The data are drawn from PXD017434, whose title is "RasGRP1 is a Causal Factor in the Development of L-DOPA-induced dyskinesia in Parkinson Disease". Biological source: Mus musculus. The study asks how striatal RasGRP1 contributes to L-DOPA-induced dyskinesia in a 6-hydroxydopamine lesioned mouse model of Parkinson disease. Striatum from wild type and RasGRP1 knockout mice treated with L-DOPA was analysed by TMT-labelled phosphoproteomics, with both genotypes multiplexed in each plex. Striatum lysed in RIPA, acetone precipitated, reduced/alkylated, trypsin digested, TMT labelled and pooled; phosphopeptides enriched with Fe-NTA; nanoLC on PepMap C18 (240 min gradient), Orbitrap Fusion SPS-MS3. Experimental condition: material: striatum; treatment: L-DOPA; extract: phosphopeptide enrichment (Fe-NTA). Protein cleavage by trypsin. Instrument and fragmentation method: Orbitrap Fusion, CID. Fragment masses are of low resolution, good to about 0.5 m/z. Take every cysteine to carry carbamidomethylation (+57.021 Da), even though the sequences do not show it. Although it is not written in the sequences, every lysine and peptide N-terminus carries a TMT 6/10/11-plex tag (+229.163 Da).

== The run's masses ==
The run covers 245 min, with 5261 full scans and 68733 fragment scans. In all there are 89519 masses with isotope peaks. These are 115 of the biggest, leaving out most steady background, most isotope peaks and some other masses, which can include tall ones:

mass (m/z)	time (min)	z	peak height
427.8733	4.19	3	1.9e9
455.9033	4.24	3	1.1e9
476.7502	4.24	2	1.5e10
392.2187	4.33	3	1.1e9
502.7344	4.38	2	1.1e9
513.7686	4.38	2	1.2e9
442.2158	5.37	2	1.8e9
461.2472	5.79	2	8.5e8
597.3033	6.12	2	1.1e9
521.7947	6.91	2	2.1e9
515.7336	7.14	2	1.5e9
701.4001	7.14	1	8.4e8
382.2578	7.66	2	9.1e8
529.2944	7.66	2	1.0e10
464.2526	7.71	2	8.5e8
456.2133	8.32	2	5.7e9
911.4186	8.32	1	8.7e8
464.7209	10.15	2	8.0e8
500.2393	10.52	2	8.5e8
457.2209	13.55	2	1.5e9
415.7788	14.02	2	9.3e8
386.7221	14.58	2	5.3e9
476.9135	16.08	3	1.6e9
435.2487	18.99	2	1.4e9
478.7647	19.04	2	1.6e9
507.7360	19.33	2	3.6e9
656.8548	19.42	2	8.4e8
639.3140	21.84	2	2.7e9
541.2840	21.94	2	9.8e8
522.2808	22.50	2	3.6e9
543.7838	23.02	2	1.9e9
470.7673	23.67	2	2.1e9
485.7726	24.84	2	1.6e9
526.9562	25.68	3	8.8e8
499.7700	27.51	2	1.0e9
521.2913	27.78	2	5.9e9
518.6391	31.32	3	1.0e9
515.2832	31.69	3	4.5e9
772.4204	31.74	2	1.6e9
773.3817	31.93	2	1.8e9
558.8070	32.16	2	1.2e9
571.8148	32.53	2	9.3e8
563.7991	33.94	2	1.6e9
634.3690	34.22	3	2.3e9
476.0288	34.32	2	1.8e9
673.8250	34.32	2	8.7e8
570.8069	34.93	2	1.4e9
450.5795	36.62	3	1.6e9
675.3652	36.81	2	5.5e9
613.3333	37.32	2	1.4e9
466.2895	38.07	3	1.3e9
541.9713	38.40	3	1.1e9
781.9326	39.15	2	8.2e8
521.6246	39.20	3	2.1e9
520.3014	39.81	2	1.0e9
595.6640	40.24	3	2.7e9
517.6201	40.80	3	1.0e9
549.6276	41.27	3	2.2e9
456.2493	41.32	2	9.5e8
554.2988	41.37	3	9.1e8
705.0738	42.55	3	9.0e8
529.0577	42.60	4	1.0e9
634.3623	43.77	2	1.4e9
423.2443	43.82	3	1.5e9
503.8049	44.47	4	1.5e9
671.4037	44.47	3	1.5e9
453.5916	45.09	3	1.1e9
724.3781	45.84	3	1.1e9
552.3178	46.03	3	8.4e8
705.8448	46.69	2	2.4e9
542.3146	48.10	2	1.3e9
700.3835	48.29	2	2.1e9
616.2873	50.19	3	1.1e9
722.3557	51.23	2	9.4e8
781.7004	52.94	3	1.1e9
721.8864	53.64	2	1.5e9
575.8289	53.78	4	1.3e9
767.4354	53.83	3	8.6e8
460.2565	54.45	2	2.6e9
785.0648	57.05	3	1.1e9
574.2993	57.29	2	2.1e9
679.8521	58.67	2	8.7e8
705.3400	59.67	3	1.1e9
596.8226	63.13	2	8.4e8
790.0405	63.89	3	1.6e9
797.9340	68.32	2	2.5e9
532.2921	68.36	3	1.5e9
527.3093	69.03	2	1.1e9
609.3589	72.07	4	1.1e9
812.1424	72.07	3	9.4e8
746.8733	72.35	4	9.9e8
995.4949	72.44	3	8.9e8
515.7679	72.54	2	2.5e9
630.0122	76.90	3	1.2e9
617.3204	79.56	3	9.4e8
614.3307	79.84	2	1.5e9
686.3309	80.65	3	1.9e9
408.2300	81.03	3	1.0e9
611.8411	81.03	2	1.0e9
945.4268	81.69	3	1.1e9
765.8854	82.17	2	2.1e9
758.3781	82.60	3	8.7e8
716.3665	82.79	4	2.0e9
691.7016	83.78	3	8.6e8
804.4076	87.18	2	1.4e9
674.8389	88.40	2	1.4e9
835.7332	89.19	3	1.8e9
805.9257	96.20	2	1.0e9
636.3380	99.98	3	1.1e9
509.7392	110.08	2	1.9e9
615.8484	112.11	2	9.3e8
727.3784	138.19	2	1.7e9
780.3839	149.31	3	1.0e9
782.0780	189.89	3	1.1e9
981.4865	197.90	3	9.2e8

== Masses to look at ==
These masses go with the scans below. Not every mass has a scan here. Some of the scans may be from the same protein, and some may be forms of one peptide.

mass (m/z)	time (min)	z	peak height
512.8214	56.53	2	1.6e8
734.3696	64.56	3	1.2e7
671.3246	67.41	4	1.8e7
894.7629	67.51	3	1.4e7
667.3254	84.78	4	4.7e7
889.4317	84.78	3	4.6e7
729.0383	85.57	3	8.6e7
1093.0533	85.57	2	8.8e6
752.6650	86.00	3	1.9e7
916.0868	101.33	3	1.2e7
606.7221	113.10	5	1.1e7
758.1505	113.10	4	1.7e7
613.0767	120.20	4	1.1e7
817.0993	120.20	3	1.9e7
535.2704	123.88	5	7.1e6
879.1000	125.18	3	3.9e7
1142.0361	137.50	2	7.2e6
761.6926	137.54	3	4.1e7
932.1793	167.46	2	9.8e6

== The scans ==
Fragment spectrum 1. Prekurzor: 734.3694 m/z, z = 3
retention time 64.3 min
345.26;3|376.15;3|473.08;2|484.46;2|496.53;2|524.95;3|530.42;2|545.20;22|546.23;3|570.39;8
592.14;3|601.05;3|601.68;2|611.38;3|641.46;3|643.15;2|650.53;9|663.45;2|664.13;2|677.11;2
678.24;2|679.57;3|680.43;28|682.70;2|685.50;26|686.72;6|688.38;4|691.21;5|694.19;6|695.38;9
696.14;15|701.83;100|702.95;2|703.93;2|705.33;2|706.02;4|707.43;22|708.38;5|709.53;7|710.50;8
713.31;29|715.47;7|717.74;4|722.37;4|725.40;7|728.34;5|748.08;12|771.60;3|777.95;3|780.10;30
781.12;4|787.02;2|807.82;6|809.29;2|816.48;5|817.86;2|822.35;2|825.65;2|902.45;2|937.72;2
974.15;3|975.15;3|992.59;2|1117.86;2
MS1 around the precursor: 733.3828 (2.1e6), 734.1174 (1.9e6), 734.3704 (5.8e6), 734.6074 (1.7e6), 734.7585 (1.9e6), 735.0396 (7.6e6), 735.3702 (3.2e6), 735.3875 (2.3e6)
Identified fragments:
* 701.83 = precursor-H3PO4(3+)
* 780.10 = y(10)(2+)
* 545.20 = b(3)-H3PO4
* 707.43 = b(8)(2+)
* 650.53 = b(7)(2+)
* 570.39 = y(3)
* 546.23 = b(3)-H3PO4+i
* 345.26 = b(1)
* 376.15 = y(1)
* 641.46 = y(4)
* 643.15 = b(3)
* 902.45 = y(6)
Shortlist:
- DMS(+79.97)PSKDNM(+15.99)APPK: probable, 95%
Source protein: Capping protein inhibiting regulator of actin like (Cracdl, E9Q3M9)

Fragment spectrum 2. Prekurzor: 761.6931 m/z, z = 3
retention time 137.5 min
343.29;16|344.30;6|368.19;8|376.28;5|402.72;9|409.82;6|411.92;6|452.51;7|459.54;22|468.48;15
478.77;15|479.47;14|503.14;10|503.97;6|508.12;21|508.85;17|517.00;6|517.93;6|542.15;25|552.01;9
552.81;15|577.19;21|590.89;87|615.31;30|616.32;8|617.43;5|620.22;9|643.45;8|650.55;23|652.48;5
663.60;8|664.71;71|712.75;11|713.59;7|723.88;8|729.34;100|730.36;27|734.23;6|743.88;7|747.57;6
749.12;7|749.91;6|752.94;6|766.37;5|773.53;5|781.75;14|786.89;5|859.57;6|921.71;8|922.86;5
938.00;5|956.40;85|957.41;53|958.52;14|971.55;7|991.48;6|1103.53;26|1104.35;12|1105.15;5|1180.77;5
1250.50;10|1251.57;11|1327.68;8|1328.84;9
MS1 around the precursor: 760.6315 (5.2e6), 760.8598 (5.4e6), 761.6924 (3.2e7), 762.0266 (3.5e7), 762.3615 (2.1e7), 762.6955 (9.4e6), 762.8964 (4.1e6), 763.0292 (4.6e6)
Identified fragments:
* 729.34 = precursor-H3PO4(3+)
* 590.89 = b(8)(2+)
* 956.40 = y(9)
* 664.71 = b(9)(2+)
* 957.41 = y(9)+i
* 615.31 = b(9)-H3PO4(2+)
* 1103.53 = y(10)
* 542.15 = b(8)-H3PO4(2+)
* 343.29 = y(3)
* 468.48 = b(7)-H3PO4(2+)
* 478.77 = y(9)(2+)
* 1104.35 = y(10)+i
* 712.75 = b(10)(2+)
* 1250.50 = y(11)
* 643.45 = y(6)
* 1327.68 = b(9)
* 368.19 = b(5)-H3PO4(2+)
* 411.92 = b(6)-H3PO4(2+)
* 859.57 = y(8)
* 1180.77 = b(8)
Shortlist:
- ALS(+79.97)HDSIFFPESGQDPAR: likely, 75%
- ALSHDS(+79.97)IFFPESGQDPAR: unlikely, 25%
Source protein: Capping protein inhibiting regulator of actin like (Cracdl, E9Q3M9)

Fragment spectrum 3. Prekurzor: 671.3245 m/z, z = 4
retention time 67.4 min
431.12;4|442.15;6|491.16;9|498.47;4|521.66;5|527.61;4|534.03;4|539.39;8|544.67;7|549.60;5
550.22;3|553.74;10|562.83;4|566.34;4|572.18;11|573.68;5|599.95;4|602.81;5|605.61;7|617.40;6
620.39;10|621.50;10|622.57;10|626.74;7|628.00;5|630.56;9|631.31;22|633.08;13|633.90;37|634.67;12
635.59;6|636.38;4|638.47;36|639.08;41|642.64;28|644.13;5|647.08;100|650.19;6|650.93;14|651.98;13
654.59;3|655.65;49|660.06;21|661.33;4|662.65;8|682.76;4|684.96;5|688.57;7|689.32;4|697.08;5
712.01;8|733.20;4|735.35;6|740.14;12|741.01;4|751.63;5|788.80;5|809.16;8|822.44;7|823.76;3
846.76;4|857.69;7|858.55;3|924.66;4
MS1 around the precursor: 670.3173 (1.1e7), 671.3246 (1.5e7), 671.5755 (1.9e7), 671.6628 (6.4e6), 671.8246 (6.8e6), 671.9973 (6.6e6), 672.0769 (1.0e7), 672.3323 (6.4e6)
Identified fragments:
* 647.08 = precursor-H3PO4(4+)
* 633.90 = b(10)-H3PO4(2+)
* 642.64 = b(4)
* 660.06 = y(12)(2+)
* 650.93 = y(12)-H2O(2+)
* 740.14 = b(12)-H3PO4(2+)
* 572.18 = b(13)(3+)
* 620.39 = y(6)
* 553.74 = y(10)(2+)
* 822.44 = y(8)
* 735.35 = y(7)
Shortlist:
- ILVSSSRPQS(+79.97)PDHM(+15.99)SDASISSR: possible, 50%
- ILVSSS(+79.97)RPQSPDHM(+15.99)SDASISSR: unlikely, 25%
- ILVSS(+79.97)SRPQSPDHM(+15.99)SDASISSR: unlikely, 15%
- ILVS(+79.97)SSRPQSPDHM(+15.99)SDASISSR: unlikely, 5%
Source protein: Capping protein inhibiting regulator of actin like (Cracdl, E9Q3M9)

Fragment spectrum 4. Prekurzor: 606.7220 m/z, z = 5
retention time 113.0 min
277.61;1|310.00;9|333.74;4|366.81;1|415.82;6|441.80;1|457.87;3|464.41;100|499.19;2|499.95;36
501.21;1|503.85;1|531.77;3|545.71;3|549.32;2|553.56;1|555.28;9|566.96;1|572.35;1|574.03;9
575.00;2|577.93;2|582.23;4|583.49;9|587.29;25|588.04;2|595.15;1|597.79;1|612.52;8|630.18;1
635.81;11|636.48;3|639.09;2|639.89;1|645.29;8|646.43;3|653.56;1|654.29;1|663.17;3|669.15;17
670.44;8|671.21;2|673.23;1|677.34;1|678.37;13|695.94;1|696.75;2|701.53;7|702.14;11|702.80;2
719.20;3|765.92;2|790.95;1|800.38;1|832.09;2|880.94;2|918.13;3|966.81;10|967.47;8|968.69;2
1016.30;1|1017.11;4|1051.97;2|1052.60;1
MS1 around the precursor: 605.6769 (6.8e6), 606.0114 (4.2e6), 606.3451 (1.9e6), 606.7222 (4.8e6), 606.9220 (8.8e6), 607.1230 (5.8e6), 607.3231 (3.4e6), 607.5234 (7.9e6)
Identified fragments:
* 464.41 = y(4)(2+)
* 499.95 = y(5)(2+)
* 587.29 = precursor-H3PO4(5+)
* 635.81 = b(9)(2+) or y(8)(2+)
* 966.81 = b(15)(2+)
* 670.44 = b(10)-H3PO4(2+)
* 415.82 = y(3)(2+)
* 918.13 = b(15)-H3PO4(2+)
Shortlist:
- IMAPPERDMS(+79.97)PPEGDVAPPKK: confident, 99%
Source protein: Capping protein inhibiting regulator of actin like (Cracdl, E9Q3M9)

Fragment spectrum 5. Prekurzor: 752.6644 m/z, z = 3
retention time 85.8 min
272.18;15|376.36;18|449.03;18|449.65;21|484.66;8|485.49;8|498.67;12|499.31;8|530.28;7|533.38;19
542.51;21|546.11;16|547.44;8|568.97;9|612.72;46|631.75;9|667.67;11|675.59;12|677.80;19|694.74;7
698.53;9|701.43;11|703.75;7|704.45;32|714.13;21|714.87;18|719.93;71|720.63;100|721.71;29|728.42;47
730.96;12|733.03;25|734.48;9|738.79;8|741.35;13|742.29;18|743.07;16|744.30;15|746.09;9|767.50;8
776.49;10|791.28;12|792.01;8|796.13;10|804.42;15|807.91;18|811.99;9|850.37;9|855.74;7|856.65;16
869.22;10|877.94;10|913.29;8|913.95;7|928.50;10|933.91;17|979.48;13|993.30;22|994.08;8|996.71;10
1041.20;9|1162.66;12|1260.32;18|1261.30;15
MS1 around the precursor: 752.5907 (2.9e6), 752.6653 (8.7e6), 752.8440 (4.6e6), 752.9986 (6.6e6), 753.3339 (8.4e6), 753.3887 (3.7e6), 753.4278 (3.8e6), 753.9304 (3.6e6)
Identified fragments:
* 719.93 = precursor-H3PO4(3+)
* 612.72 = b(10)-H3PO4(2+)
* 993.30 = b(16)(2+)
* 542.51 = b(8)(2+)
* 677.80 = b(11)-H3PO4(2+)
* 742.29 = b(12)-H3PO4(2+)
* 1260.32 = y(11)
* 546.11 = y(5)
* 1261.30 = y(11)+i
* 272.18 = y(2)
* 804.42 = y(7)
* 979.48 = b(7)-NH3
* 791.28 = b(12)(2+)
* 996.71 = b(7)
* 568.97 = b(9)-H2O(2+)
* 913.29 = b(15)(2+)
* 855.74 = b(13)(2+)
Shortlist:
- LQHSMAVSAS(+79.97)MEEGGCPR: likely, 65%
- LQHSMAVS(+79.97)ASMEEGGCPR: unlikely, 35%
Source protein: Capping protein inhibiting regulator of actin like (Cracdl, E9Q3M9)

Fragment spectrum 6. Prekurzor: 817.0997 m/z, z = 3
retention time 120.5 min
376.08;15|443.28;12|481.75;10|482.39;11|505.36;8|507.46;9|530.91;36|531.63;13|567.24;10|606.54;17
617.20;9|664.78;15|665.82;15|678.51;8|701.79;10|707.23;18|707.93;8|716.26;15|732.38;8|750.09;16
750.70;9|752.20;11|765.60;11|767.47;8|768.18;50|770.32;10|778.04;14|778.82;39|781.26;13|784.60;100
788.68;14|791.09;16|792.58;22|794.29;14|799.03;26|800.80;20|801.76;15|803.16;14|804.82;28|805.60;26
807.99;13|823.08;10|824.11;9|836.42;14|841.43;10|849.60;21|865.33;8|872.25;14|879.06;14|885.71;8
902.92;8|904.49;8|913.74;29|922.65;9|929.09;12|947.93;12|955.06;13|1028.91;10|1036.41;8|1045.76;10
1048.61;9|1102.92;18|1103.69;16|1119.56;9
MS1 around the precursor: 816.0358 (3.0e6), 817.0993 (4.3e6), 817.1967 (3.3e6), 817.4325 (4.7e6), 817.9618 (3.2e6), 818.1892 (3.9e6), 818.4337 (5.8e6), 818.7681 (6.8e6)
Identified fragments:
* 784.60 = precursor-H3PO4(3+)
* 778.82 = y(5)
* 849.60 = y(6)
* 800.80 = b(13)(2+)
* 707.23 = y(4)
* 606.54 = y(3)
* 376.08 = y(1)
* 836.42 = b(14)(2+)
* 872.25 = b(15)(2+)
* 765.60 = b(12)(2+)
* 823.08 = b(15)-H3PO4(2+)
* 567.24 = b(3)
* 1048.61 = y(8) or b(8)-H3PO4
* 1119.56 = y(9)
* 922.65 = b(16)(2+)
* 767.47 = b(5)
* 505.36 = y(2)
* 885.71 = y(15)(2+)
* 904.49 = b(6)
Shortlist:
- GIS(+79.97)LSHQNLAAQAAATTEK: likely, 80%
- GISLS(+79.97)HQNLAAQAAATTEK: unlikely, 15%
Source protein: a variant or close relative of Capping protein inhibiting regulator of actin like (Cracdl, E9Q3M9)

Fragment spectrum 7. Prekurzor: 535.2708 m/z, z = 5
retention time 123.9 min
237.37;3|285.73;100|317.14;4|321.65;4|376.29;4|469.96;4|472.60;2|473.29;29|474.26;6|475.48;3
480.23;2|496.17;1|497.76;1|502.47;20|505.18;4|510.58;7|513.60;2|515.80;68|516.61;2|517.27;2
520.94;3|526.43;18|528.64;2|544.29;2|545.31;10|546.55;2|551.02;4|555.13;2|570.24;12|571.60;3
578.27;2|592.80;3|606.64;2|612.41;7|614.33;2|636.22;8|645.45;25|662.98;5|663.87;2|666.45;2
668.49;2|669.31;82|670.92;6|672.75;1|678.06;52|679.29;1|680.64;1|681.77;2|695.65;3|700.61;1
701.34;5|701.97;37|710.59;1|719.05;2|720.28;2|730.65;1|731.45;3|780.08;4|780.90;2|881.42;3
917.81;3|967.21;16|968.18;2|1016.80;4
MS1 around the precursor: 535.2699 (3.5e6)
Identified fragments:
* 285.73 = y(3)(2+)
* 515.80 = precursor-H3PO4(5+)
* 678.06 = y(16)(3+)
* 701.97 = y(11)(2+)
* 473.29 = y(2)
* 645.45 = y(15)(3+)
* 570.24 = y(3) or b(8)(2+)
* 545.31 = b(3)
* 376.29 = y(1)
* 917.81 = b(15)-H3PO4(2+)
Shortlist:
- IMAPPERDMS(+79.97)PPEGDVAPPK: confident, 99%
Source protein: Capping protein inhibiting regulator of actin like (Cracdl, E9Q3M9)

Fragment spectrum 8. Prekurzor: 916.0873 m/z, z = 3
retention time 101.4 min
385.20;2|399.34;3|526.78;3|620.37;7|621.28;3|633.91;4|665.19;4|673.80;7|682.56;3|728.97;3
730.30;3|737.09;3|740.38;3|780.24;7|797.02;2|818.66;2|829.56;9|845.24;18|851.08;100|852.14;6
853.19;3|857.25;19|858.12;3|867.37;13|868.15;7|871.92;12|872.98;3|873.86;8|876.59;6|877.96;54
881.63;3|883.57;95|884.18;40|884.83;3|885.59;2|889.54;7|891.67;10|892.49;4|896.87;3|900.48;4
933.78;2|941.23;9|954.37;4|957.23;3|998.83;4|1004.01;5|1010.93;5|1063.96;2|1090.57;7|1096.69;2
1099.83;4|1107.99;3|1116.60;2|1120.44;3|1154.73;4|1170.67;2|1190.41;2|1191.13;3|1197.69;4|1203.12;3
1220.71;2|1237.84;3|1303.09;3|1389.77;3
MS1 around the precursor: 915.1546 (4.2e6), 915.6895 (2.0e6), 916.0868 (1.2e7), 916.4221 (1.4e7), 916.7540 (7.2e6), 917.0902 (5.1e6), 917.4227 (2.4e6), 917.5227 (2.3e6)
Identified fragments:
* 883.57 = precursor-H3PO4(3+)
* 857.25 = b(13)(2+)
* 620.37 = y(6)
* 1004.01 = y(18)-H3PO4(2+)
* 633.91 = b(10)-H3PO4(2+)
* 1197.69 = b(9)
* 621.28 = y(6)+i
* 682.56 = b(11)-H3PO4(2+)
* 1237.84 = b(21)-H3PO4(2+)
* 1063.96 = b(16)(2+)
Shortlist:
- ILVSSSRPQS(+79.97)PDHMS(+79.97)DASISSR: possible, 55%
- ILVSSS(+79.97)RPQSPDHMS(+79.97)DASISSR: unlikely, 20%
- ILVSS(+79.97)SRPQSPDHMS(+79.97)DASISSR: unlikely, 10%
- ILVS(+79.97)SSRPQSPDHMS(+79.97)DASISSR: unlikely, 5%
Source protein: Capping protein inhibiting regulator of actin like (Cracdl, E9Q3M9)

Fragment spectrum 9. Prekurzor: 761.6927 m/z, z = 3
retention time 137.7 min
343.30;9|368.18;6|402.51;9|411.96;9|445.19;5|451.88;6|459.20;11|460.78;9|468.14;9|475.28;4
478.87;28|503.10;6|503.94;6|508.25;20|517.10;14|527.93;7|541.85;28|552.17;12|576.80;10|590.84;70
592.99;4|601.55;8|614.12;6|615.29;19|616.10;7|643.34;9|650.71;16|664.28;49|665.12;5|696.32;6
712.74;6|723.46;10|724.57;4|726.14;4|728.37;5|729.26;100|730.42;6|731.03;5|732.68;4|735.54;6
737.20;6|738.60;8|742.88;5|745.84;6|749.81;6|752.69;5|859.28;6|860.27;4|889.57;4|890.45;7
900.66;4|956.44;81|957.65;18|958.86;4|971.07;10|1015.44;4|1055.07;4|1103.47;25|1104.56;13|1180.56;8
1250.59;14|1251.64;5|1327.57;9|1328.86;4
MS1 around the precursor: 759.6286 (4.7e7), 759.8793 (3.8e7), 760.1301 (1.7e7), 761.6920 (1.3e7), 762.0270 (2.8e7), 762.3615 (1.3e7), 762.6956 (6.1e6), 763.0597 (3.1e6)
Identified fragments:
* 729.26 = precursor-H3PO4(3+)
* 956.44 = y(9)
* 590.84 = b(8)(2+)
* 664.28 = b(9)(2+)
* 541.85 = b(8)-H3PO4(2+)
* 478.87 = y(9)(2+)
* 1103.47 = y(10)
* 615.29 = b(9)-H3PO4(2+)
* 1250.59 = y(11)
* 1104.56 = y(10)+i
* 552.17 = y(10)(2+)
* 971.07 = b(15)(2+)
* 460.78 = b(6)(2+)
* 343.30 = y(3)
* 1327.57 = b(9)
* 643.34 = y(6)
* 411.96 = b(6)-H3PO4(2+)
* 468.14 = b(7)-H3PO4(2+)
* 1180.56 = b(8)
* 859.28 = y(8)
* 735.54 = b(5)-H3PO4
* 368.18 = b(5)-H3PO4(2+)
* 1251.64 = y(11)+i
* 728.37 = b(11)-H3PO4(2+)
* 1055.07 = b(17)(2+)
* 1015.44 = b(7)-H2O
Shortlist:
- ALS(+79.97)HDSIFFPESGQDPAR: probable, 95%
Source protein: Capping protein inhibiting regulator of actin like (Cracdl, E9Q3M9)

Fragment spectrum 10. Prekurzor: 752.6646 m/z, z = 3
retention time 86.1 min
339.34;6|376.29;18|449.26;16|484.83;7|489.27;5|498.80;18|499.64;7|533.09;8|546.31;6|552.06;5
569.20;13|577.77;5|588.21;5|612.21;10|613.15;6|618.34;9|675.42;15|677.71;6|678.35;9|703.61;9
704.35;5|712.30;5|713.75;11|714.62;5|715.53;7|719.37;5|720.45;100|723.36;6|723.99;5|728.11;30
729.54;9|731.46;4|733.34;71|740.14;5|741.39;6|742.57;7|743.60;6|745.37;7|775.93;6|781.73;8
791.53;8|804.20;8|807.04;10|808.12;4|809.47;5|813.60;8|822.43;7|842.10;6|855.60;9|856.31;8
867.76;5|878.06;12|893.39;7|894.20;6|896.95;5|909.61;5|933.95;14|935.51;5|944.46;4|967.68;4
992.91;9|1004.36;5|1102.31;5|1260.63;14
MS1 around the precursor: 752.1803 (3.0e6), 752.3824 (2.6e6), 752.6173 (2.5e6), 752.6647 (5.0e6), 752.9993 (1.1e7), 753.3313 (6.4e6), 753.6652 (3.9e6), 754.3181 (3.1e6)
Identified fragments:
* 720.45 = precursor-H3PO4(3+)
* 498.80 = b(7)(2+)
* 449.26 = b(6)(2+)
* 675.42 = y(6)
* 1260.63 = y(11)
* 569.20 = b(9)-H2O(2+)
* 807.04 = b(13)-H3PO4(2+)
* 992.91 = b(16)(2+) or b(17)-H3PO4(2+)
* 791.53 = b(12)(2+)
* 893.39 = y(16)(2+)
* 742.57 = b(12)-H3PO4(2+)
* 775.93 = y(15)-H3PO4(2+)
* 546.31 = y(5)
* 489.27 = y(4)
* 935.51 = y(8)
* 552.06 = y(9)(2+)
Shortlist:
- LQHSMAVSAS(+79.97)MEEGGCPR: likely, 80%
- LQHSMAVS(+79.97)ASMEEGGCPR: unlikely, 15%
Source protein: Capping protein inhibiting regulator of actin like (Cracdl, E9Q3M9)

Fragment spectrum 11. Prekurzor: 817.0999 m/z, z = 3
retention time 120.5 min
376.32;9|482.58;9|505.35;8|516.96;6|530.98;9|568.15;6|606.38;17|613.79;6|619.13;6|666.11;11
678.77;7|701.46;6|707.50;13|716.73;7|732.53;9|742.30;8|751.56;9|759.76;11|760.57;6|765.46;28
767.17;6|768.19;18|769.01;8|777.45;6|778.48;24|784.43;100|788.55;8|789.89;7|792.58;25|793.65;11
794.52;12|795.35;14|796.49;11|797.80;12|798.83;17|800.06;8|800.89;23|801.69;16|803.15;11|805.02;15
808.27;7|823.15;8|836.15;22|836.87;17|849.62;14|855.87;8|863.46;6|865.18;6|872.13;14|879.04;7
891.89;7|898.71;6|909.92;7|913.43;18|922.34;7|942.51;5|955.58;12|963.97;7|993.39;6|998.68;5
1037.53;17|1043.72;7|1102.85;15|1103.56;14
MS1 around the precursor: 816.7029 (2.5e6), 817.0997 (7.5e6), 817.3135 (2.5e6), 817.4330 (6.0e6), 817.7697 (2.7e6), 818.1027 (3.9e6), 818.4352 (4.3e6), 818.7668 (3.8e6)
Identified fragments:
* 784.43 = precursor-H3PO4(3+)
* 765.46 = b(12)(2+)
* 778.48 = y(5)
* 800.89 = b(13)(2+)
* 836.87 = b(14)(2+)
* 1037.53 = b(18)(2+)
* 606.38 = y(3)
* 872.13 = b(15)(2+)
* 849.62 = y(6)
* 707.50 = y(4)
* 666.11 = b(10)(2+)
* 376.32 = y(1)
* 505.35 = y(2)
* 823.15 = b(15)-H3PO4(2+)
* 716.73 = b(12)-H3PO4(2+)
* 516.96 = b(7)(2+)
* 701.46 = b(11)(2+)
Shortlist:
- GISLS(+79.97)HQNLAAQAAATTEK: possible, 60%
- GIS(+79.97)LSHQNLAAQAAATTEK: possible, 40%
Source protein: a variant or close relative of Capping protein inhibiting regulator of actin like (Cracdl, E9Q3M9)

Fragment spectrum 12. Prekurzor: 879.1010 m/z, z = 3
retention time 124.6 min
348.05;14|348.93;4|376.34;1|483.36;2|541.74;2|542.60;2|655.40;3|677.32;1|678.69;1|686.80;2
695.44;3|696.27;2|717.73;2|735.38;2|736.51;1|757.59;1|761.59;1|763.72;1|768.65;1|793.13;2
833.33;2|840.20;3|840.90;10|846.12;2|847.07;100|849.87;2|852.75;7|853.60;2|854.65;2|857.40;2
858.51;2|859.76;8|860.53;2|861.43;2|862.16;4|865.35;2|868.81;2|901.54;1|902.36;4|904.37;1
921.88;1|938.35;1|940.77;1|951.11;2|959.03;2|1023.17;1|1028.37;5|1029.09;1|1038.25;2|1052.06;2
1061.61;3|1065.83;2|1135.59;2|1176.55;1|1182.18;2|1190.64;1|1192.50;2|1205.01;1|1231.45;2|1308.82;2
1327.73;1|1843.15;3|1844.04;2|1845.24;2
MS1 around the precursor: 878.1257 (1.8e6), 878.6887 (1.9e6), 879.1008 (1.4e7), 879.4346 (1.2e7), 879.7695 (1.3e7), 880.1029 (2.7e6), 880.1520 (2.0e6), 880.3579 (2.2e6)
Identified fragments:
* 348.05 = y(6)(2+)
* 1028.37 = y(18)(2+)
* 695.44 = y(6)
Shortlist:
- ALS(+79.97)HDSIFFPESGQDPARPVR: probable, 90%
Source protein: Capping protein inhibiting regulator of actin like (Cracdl, E9Q3M9)

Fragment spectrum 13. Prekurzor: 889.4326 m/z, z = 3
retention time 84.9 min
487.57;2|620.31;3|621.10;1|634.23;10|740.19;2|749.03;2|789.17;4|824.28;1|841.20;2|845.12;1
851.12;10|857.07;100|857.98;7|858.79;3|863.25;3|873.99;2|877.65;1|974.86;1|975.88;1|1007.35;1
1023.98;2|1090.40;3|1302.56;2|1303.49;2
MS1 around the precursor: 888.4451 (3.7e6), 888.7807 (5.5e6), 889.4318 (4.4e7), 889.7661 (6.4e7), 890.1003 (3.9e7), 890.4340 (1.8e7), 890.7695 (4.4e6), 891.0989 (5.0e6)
Identified fragments:
* 857.07 = precursor-H3PO4(3+)
* 634.23 = b(10)-H3PO4(2+)
* 789.17 = b(12)(2+)
* 1090.40 = y(10)
* 620.31 = y(6)
* 873.99 = b(14)-H3PO4(2+)
* 1023.98 = b(16)(2+)
* 740.19 = b(12)-H3PO4(2+)
* 1302.56 = y(12)
Shortlist:
- ILVSSSRPQS(+79.97)PDHMSDASISSR: possible, 60%
- ILVSSS(+79.97)RPQSPDHMSDASISSR: unlikely, 10%
- ILVS(+79.97)SSRPQSPDHMSDASISSR: unlikely, 10%
- ILVSS(+79.97)SRPQSPDHMSDASISSR: unlikely, 10%
Source protein: Capping protein inhibiting regulator of actin like (Cracdl, E9Q3M9)

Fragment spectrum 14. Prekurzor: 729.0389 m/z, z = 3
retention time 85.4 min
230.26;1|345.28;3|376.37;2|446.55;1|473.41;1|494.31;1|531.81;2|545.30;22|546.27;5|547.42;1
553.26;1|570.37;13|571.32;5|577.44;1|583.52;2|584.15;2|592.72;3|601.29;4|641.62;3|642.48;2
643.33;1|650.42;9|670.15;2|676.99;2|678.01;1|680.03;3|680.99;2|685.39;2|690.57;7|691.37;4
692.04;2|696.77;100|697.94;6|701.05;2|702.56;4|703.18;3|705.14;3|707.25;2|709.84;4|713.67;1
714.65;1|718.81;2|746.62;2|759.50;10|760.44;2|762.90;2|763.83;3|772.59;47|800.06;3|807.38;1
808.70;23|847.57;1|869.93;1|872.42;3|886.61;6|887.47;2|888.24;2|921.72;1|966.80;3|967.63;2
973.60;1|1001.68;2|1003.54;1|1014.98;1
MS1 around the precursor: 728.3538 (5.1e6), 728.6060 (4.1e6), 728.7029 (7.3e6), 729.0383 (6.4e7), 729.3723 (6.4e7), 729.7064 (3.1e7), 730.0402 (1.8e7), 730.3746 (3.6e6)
Compared with scan 1, this peptide measures about 15.99 Da lighter. Shared peaks include scan 1's b(1), b(7)(2+), y(1) and y(3). Shifted by that mass: scan 1's y(6) to 886.61.
Identified fragments:
* 696.77 = precursor-H3PO4(3+)
* 772.59 = y(5)
* 808.70 = b(10)(2+)
* 545.30 = b(3)-H3PO4
* 570.37 = y(3)
* 759.50 = b(10)-H3PO4(2+)
* 650.42 = b(7)(2+)
* 886.61 = y(6)
* 546.27 = b(3)-H3PO4+i
* 571.32 = y(3)+i
* 601.29 = b(7)-H3PO4(2+)
* 680.03 = y(8)(2+)
* 345.28 = b(1)
* 887.47 = y(6)+i
* 376.37 = y(1)
Shortlist:
- DMS(+79.97)PSKDNMAPPK: likely, 70%
- DMSPS(+79.97)KDNMAPPK: unlikely, 25%
Source protein: Capping protein inhibiting regulator of actin like (Cracdl, E9Q3M9)

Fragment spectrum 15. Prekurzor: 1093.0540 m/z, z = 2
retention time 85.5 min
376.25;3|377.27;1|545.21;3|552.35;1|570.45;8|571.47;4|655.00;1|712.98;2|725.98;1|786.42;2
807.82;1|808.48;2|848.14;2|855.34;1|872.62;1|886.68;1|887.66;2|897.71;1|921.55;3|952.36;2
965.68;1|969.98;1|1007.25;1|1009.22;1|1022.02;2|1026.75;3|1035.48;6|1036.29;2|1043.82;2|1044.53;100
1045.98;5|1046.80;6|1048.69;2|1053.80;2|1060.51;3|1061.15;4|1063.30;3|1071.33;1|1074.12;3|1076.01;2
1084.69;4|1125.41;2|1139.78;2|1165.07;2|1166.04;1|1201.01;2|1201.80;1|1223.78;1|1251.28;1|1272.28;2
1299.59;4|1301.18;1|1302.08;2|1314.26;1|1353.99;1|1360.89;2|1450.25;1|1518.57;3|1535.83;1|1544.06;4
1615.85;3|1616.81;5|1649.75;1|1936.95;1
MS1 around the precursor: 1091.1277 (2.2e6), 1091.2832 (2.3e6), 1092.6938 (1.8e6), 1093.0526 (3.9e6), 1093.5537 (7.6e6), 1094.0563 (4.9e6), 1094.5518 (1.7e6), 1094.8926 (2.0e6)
Identified fragments:
* 1044.53 = precursor-H3PO4(2+)
* 570.45 = y(3)
* 571.47 = y(3)+i
* 1299.59 = b(7)
* 1615.85 = b(10)
* 545.21 = b(3)-H3PO4
* 376.25 = y(1)
Shortlist:
- DMS(+79.97)PSKDNMAPPK: likely, 75%
- DMSPS(+79.97)KDNMAPPK: unlikely, 15%
Source protein: Capping protein inhibiting regulator of actin like (Cracdl, E9Q3M9)

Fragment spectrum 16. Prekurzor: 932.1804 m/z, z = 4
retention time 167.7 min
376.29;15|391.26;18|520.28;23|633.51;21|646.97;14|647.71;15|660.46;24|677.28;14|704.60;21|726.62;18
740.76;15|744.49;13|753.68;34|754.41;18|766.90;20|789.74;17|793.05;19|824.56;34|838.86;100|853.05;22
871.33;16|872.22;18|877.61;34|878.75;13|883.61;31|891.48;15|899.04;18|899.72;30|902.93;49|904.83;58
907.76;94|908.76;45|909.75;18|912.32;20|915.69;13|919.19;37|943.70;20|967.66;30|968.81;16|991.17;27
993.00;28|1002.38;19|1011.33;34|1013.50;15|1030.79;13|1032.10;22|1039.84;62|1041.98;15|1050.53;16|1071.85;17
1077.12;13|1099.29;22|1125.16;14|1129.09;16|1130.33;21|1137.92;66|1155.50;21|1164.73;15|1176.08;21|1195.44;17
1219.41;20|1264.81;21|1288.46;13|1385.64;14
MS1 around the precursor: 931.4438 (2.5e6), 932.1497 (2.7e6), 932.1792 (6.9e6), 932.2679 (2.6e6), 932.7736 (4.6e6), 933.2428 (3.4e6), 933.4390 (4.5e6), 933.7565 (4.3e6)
Identified fragments:
* 838.86 = b(11)(2+)
* 907.76 = precursor-H3PO4(4+)
* 1137.92 = b(17)(2+)
* 1039.84 = b(15)(2+)
* 902.93 = b(12)(2+)
* 877.61 = y(7)
* 1011.33 = b(14)(2+)
* 753.68 = b(9)(2+)
* 824.56 = y(13)(2+)
* 967.66 = b(13)(2+)
* 520.28 = y(4)
* 853.05 = y(14)(2+)
* 633.51 = y(5)
* 704.60 = b(9)-H3PO4(2+)
* 1219.41 = b(18)(2+)
* 912.32 = y(16)-H3PO4(2+)
* 1002.38 = b(14)-H2O(2+)
* 726.62 = y(11)(2+)
* 391.26 = y(3)
* 647.71 = b(7)(2+)
* 1164.73 = b(6)
* 1288.46 = y(10)
* 878.75 = y(7)+i
* 1030.79 = b(15)-H2O(2+)
Shortlist:
- QNPAKS(+79.97)EVIAVEESGPVYDS(+79.97)EDELEESR isolated at M+1: probable, 85%
- QN(+0.98)PAKS(+79.97)EVIAVEESGPVYDS(+79.97)EDELEESR: unlikely, 5%
Source protein: Capping protein inhibiting regulator of actin like (Cracdl, E9Q3M9)

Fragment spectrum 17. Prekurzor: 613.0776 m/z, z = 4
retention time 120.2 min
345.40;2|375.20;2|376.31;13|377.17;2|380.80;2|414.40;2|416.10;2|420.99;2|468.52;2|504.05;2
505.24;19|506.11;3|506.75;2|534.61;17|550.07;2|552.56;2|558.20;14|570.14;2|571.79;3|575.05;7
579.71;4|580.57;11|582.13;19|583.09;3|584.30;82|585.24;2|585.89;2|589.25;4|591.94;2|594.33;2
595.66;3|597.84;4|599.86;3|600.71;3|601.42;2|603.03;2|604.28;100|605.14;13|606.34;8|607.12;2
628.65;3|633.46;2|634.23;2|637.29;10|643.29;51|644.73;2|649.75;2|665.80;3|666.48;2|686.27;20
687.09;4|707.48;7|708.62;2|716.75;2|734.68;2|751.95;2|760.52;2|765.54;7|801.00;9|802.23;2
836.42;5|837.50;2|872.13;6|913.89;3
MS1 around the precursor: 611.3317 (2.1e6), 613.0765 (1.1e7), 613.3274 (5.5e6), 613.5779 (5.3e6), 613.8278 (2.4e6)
Identified fragments:
* 643.29 = y(11)-H2O(2+)
* 505.24 = y(2)
* 376.31 = y(1)
* 801.00 = b(13)(2+)
* 707.48 = y(4)
* 872.13 = b(15)(2+)
* 836.42 = b(14)(2+)
* 506.11 = y(2)+i
* 665.80 = b(10)(2+)
* 751.95 = b(13)-H3PO4(2+)
* 377.17 = y(1)+i
* 708.62 = y(4)+i
Shortlist:
- GISLS(+79.97)HQNLAAQAAATTEK: likely, 70%
- GIS(+79.97)LSHQNLAAQAAATTEK: unlikely, 30%
Source protein: a variant or close relative of Capping protein inhibiting regulator of actin like (Cracdl, E9Q3M9)

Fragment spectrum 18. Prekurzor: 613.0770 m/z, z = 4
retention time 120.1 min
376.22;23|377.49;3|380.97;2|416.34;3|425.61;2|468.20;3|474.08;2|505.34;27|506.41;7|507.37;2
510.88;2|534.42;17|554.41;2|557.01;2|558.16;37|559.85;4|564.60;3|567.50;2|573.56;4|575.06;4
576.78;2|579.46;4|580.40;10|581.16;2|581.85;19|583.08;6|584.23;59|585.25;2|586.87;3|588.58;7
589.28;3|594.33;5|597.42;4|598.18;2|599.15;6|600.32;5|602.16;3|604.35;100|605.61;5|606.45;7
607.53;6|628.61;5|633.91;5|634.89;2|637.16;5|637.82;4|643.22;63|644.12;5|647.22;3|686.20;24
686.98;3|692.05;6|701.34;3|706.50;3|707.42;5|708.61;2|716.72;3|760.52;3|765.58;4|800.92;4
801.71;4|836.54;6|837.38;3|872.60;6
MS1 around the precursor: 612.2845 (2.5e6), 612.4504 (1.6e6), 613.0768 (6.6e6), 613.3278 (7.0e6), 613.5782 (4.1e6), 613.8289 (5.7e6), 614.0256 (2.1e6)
Identified fragments:
* 505.34 = y(2)
* 376.22 = y(1)
* 506.41 = y(2)+i
* 606.45 = y(3)
* 707.42 = y(4)
* 708.61 = y(4)+i
Shortlist:
- GISLS(+79.97)HQNLAAQAAATTEK: likely, 80%
- GIS(+79.97)LSHQNLAAQAAATTEK: unlikely, 15%
Source protein: a variant or close relative of Capping protein inhibiting regulator of actin like (Cracdl, E9Q3M9)

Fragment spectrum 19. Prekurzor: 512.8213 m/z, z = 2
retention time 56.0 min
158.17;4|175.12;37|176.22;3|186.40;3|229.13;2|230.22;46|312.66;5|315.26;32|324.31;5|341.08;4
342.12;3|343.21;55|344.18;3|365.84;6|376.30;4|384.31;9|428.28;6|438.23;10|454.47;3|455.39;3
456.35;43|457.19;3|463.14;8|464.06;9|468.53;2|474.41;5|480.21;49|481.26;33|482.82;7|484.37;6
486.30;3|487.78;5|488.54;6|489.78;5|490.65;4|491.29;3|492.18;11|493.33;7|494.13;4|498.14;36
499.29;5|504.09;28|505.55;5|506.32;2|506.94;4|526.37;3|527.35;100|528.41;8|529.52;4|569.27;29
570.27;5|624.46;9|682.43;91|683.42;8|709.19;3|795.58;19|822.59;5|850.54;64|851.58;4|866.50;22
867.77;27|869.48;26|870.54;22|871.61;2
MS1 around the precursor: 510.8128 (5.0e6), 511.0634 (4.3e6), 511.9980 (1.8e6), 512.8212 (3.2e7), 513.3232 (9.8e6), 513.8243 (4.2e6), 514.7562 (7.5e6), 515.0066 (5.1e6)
Identified fragments:
* 527.35 = b(3)
* 682.43 = y(6)
* 850.54 = b(6)
* 343.21 = b(1)
* 456.35 = b(2)
* 175.12 = y(1)
* 498.14 = y(4)
* 315.26 = a(1)
* 569.27 = y(5)
* 504.09 = precursor-H2O(2+)
* 438.23 = b(2)-H2O
* 624.46 = b(4)
* 683.42 = y(6)+i
* 528.41 = b(3)+i
* 428.28 = a(2)
* 570.27 = y(5)+i
* 851.58 = b(6)+i
* 158.17 = y(1)-NH3
* 457.19 = b(2)+i
Shortlist:
- IIAPPER: likely, 70%
- something else: unlikely, 30%
Source protein: Capping protein inhibiting regulator of actin like (Cracdl, E9Q3M9) (or a close relative), if the peptide is right

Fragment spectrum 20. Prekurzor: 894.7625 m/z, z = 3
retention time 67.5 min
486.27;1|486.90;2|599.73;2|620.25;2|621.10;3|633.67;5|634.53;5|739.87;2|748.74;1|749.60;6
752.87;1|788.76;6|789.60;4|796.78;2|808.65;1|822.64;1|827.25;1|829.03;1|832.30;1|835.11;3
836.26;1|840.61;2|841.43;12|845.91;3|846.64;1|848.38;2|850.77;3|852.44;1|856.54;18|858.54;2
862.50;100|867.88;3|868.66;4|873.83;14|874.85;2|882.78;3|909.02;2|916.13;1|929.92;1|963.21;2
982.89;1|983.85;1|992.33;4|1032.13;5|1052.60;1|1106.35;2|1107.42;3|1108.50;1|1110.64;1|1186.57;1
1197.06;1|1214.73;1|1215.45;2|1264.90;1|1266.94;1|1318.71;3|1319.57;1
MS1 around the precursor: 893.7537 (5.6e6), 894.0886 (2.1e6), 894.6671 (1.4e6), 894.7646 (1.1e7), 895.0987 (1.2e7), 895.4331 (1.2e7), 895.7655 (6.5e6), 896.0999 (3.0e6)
Identified fragments:
* 862.50 = precursor-H3PO4(3+)
* 788.76 = b(12)(2+)
* 633.67 = b(10)-H3PO4(2+)
* 1032.13 = b(16)(2+)
* 1318.71 = y(12)
* 620.25 = y(6)
* 739.87 = b(12)-H3PO4(2+)
* 1106.35 = y(10)
* 1319.57 = y(12)+i
Shortlist:
- ILVSSSRPQS(+79.97)PDHM(+15.99)SDASISSR: likely, 70%
- ILVS(+79.97)SSRPQSPDHM(+15.99)SDASISSR: unlikely, 5%
- ILVSS(+79.97)SRPQSPDHM(+15.99)SDASISSR: unlikely, 5%
- ILVSSS(+79.97)RPQSPDHM(+15.99)SDASISSR: unlikely, 5%
Source protein: Capping protein inhibiting regulator of actin like (Cracdl, E9Q3M9)

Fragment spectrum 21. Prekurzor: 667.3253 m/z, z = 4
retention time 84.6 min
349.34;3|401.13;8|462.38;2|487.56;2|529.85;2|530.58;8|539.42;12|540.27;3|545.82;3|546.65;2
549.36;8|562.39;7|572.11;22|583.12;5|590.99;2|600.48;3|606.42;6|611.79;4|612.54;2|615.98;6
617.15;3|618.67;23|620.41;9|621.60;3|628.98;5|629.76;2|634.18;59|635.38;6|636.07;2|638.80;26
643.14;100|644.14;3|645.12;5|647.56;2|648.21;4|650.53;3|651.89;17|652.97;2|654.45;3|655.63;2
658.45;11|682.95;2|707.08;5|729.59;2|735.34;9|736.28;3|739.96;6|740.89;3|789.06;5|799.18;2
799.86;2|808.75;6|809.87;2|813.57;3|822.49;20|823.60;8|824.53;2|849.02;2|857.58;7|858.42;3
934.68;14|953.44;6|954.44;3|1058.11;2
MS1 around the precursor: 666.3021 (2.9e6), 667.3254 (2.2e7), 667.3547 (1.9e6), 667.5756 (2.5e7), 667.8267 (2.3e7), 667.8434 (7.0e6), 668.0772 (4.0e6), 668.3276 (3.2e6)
Identified fragments:
* 643.14 = precursor-H3PO4(4+)
* 634.18 = b(10)-H3PO4(2+)
* 572.11 = b(13)(3+)
* 822.49 = y(8)
* 651.89 = y(12)(2+)
* 539.42 = b(13)-H3PO4(3+)
* 620.41 = y(6)
* 735.34 = y(7) or y(13)(2+)
* 549.36 = y(5)
* 823.60 = y(8)+i
* 857.58 = b(13)(2+)
* 953.44 = y(9)
* 739.96 = b(12)-H3PO4(2+)
* 789.06 = b(12)(2+)
* 954.44 = y(9)+i
* 545.82 = y(10)(2+)
* 349.34 = y(3)
* 621.60 = y(6)+i
Shortlist:
- ILVSSSRPQS(+79.97)PDHMSDASISSR: likely, 80%
- ILVSSS(+79.97)RPQSPDHMSDASISSR: unlikely, 10%
Source protein: Capping protein inhibiting regulator of actin like (Cracdl, E9Q3M9)

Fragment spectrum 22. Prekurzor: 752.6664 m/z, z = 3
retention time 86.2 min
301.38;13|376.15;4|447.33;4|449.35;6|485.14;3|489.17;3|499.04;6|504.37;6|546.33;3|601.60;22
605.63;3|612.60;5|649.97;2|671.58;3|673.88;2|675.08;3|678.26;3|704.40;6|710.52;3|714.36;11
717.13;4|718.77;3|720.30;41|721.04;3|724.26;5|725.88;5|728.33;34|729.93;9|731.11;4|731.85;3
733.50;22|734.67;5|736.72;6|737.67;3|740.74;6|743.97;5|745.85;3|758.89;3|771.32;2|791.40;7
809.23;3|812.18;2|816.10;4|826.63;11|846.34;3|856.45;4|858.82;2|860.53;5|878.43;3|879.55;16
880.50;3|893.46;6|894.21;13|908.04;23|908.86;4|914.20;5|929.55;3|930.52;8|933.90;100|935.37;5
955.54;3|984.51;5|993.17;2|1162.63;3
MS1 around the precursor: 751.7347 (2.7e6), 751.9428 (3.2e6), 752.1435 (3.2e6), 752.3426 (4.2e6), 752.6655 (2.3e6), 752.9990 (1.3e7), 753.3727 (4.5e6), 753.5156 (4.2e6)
Identified fragments:
* 720.30 = precursor-H3PO4(3+)
* 879.55 = b(6)-H2O
* 826.63 = b(5)
* 791.40 = b(12)(2+)
* 893.46 = y(16)(2+)
* 935.37 = y(8)
* 612.60 = b(10)-H3PO4(2+)
* 546.33 = y(5)
* 489.17 = y(4)
Shortlist:
- LQHSMAVSAS(+79.97)MEEGGCPR: likely, 80%
- LQHSMAVS(+79.97)ASMEEGGCPR: unlikely, 20%
Source protein: Capping protein inhibiting regulator of actin like (Cracdl, E9Q3M9)

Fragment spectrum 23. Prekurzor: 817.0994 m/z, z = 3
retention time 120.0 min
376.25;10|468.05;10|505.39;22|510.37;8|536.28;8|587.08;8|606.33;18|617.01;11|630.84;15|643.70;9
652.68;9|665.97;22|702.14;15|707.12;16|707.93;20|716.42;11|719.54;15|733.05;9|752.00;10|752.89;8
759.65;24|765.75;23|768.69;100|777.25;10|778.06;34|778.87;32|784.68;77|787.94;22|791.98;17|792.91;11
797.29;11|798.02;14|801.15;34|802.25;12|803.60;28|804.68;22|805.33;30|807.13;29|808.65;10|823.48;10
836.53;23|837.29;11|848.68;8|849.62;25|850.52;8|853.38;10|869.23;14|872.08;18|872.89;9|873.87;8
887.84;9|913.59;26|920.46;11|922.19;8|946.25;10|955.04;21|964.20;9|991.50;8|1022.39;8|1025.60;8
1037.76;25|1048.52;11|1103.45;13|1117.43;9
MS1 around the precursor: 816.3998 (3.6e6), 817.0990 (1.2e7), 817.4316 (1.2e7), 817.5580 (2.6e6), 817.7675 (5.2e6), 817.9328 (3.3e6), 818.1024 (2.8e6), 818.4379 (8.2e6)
Identified fragments:
* 784.68 = precursor-H3PO4(3+)
* 801.15 = b(13)(2+)
* 849.62 = y(6)
* 1037.76 = b(18)(2+)
* 836.53 = b(14)(2+)
* 665.97 = b(10)(2+)
* 505.39 = y(2)
* 872.08 = b(15)(2+)
* 606.33 = y(3)
* 920.46 = y(7)
* 1048.52 = y(8) or b(8)-H3PO4
* 617.01 = b(10)-H3PO4(2+)
* 752.00 = b(13)-H3PO4(2+)
* 376.25 = y(1)
* 468.05 = b(7)-H3PO4(2+)
* 652.68 = y(11)(2+) or b(11)-H3PO4(2+)
* 850.52 = y(6)+i
* 1025.60 = y(17)(2+)
Shortlist:
- GISLS(+79.97)HQNLAAQAAATTEK: likely, 75%
- GIS(+79.97)LSHQNLAAQAAATTEK: unlikely, 25%
Source protein: a variant or close relative of Capping protein inhibiting regulator of actin like (Cracdl, E9Q3M9)

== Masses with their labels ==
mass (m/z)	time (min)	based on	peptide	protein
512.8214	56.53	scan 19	IIAPPER (uncertain)	Cracdl (or a close relative), if the peptide is right
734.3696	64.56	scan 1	DMS(+79.97)PSKDNM(+15.99)APPK	Cracdl
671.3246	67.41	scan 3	ILVSSSRPQS(+79.97)PDHM(+15.99)SDASISSR (site uncertain)	Cracdl
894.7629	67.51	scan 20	ILVSSSRPQS(+79.97)PDHM(+15.99)SDASISSR (site uncertain)	Cracdl
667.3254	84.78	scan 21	ILVSSSRPQS(+79.97)PDHMSDASISSR (site uncertain)	Cracdl
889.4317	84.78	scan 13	ILVSSSRPQS(+79.97)PDHMSDASISSR (site uncertain)	Cracdl
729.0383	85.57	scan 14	DMS(+79.97)PSKDNMAPPK (site uncertain)	Cracdl
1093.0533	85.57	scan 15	DMS(+79.97)PSKDNMAPPK (site uncertain)	Cracdl
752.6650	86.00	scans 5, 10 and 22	LQHSMAVSAS(+79.97)MEEGGCPR (site uncertain)	Cracdl
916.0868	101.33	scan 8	ILVSSSRPQS(+79.97)PDHMS(+79.97)DASISSR (site uncertain)	Cracdl
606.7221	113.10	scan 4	IMAPPERDMS(+79.97)PPEGDVAPPKK	Cracdl
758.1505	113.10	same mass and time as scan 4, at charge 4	IMAPPERDMS(+79.97)PPEGDVAPPKK	Cracdl
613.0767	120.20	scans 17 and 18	GISLS(+79.97)HQNLAAQAAATTEK (site uncertain)	a variant or close relative of Cracdl
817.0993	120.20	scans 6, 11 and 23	GIS(+79.97)LSHQNLAAQAAATTEK (site uncertain)	a variant or close relative of Cracdl
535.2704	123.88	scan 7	IMAPPERDMS(+79.97)PPEGDVAPPK	Cracdl
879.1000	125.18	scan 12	ALS(+79.97)HDSIFFPESGQDPARPVR	Cracdl
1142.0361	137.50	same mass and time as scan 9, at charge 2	ALS(+79.97)HDSIFFPESGQDPAR	Cracdl
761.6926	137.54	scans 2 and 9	ALS(+79.97)HDSIFFPESGQDPAR	Cracdl
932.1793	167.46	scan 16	QNPAKS(+79.97)EVIAVEESGPVYDS(+79.97)EDELEESR isolated at M+1	Cracdl

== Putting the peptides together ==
- Scans 1, 2, 3, 4, 5, 6, 7, 8, 9, 10, 11, 12, 13, 14, 15, 16, 17, 18, 20, 21, 22 and 23: 9 peptides of Capping protein inhibiting regulator of actin like (Cracdl, E9Q3M9) or of its close relatives. Scan 19 may belong here too.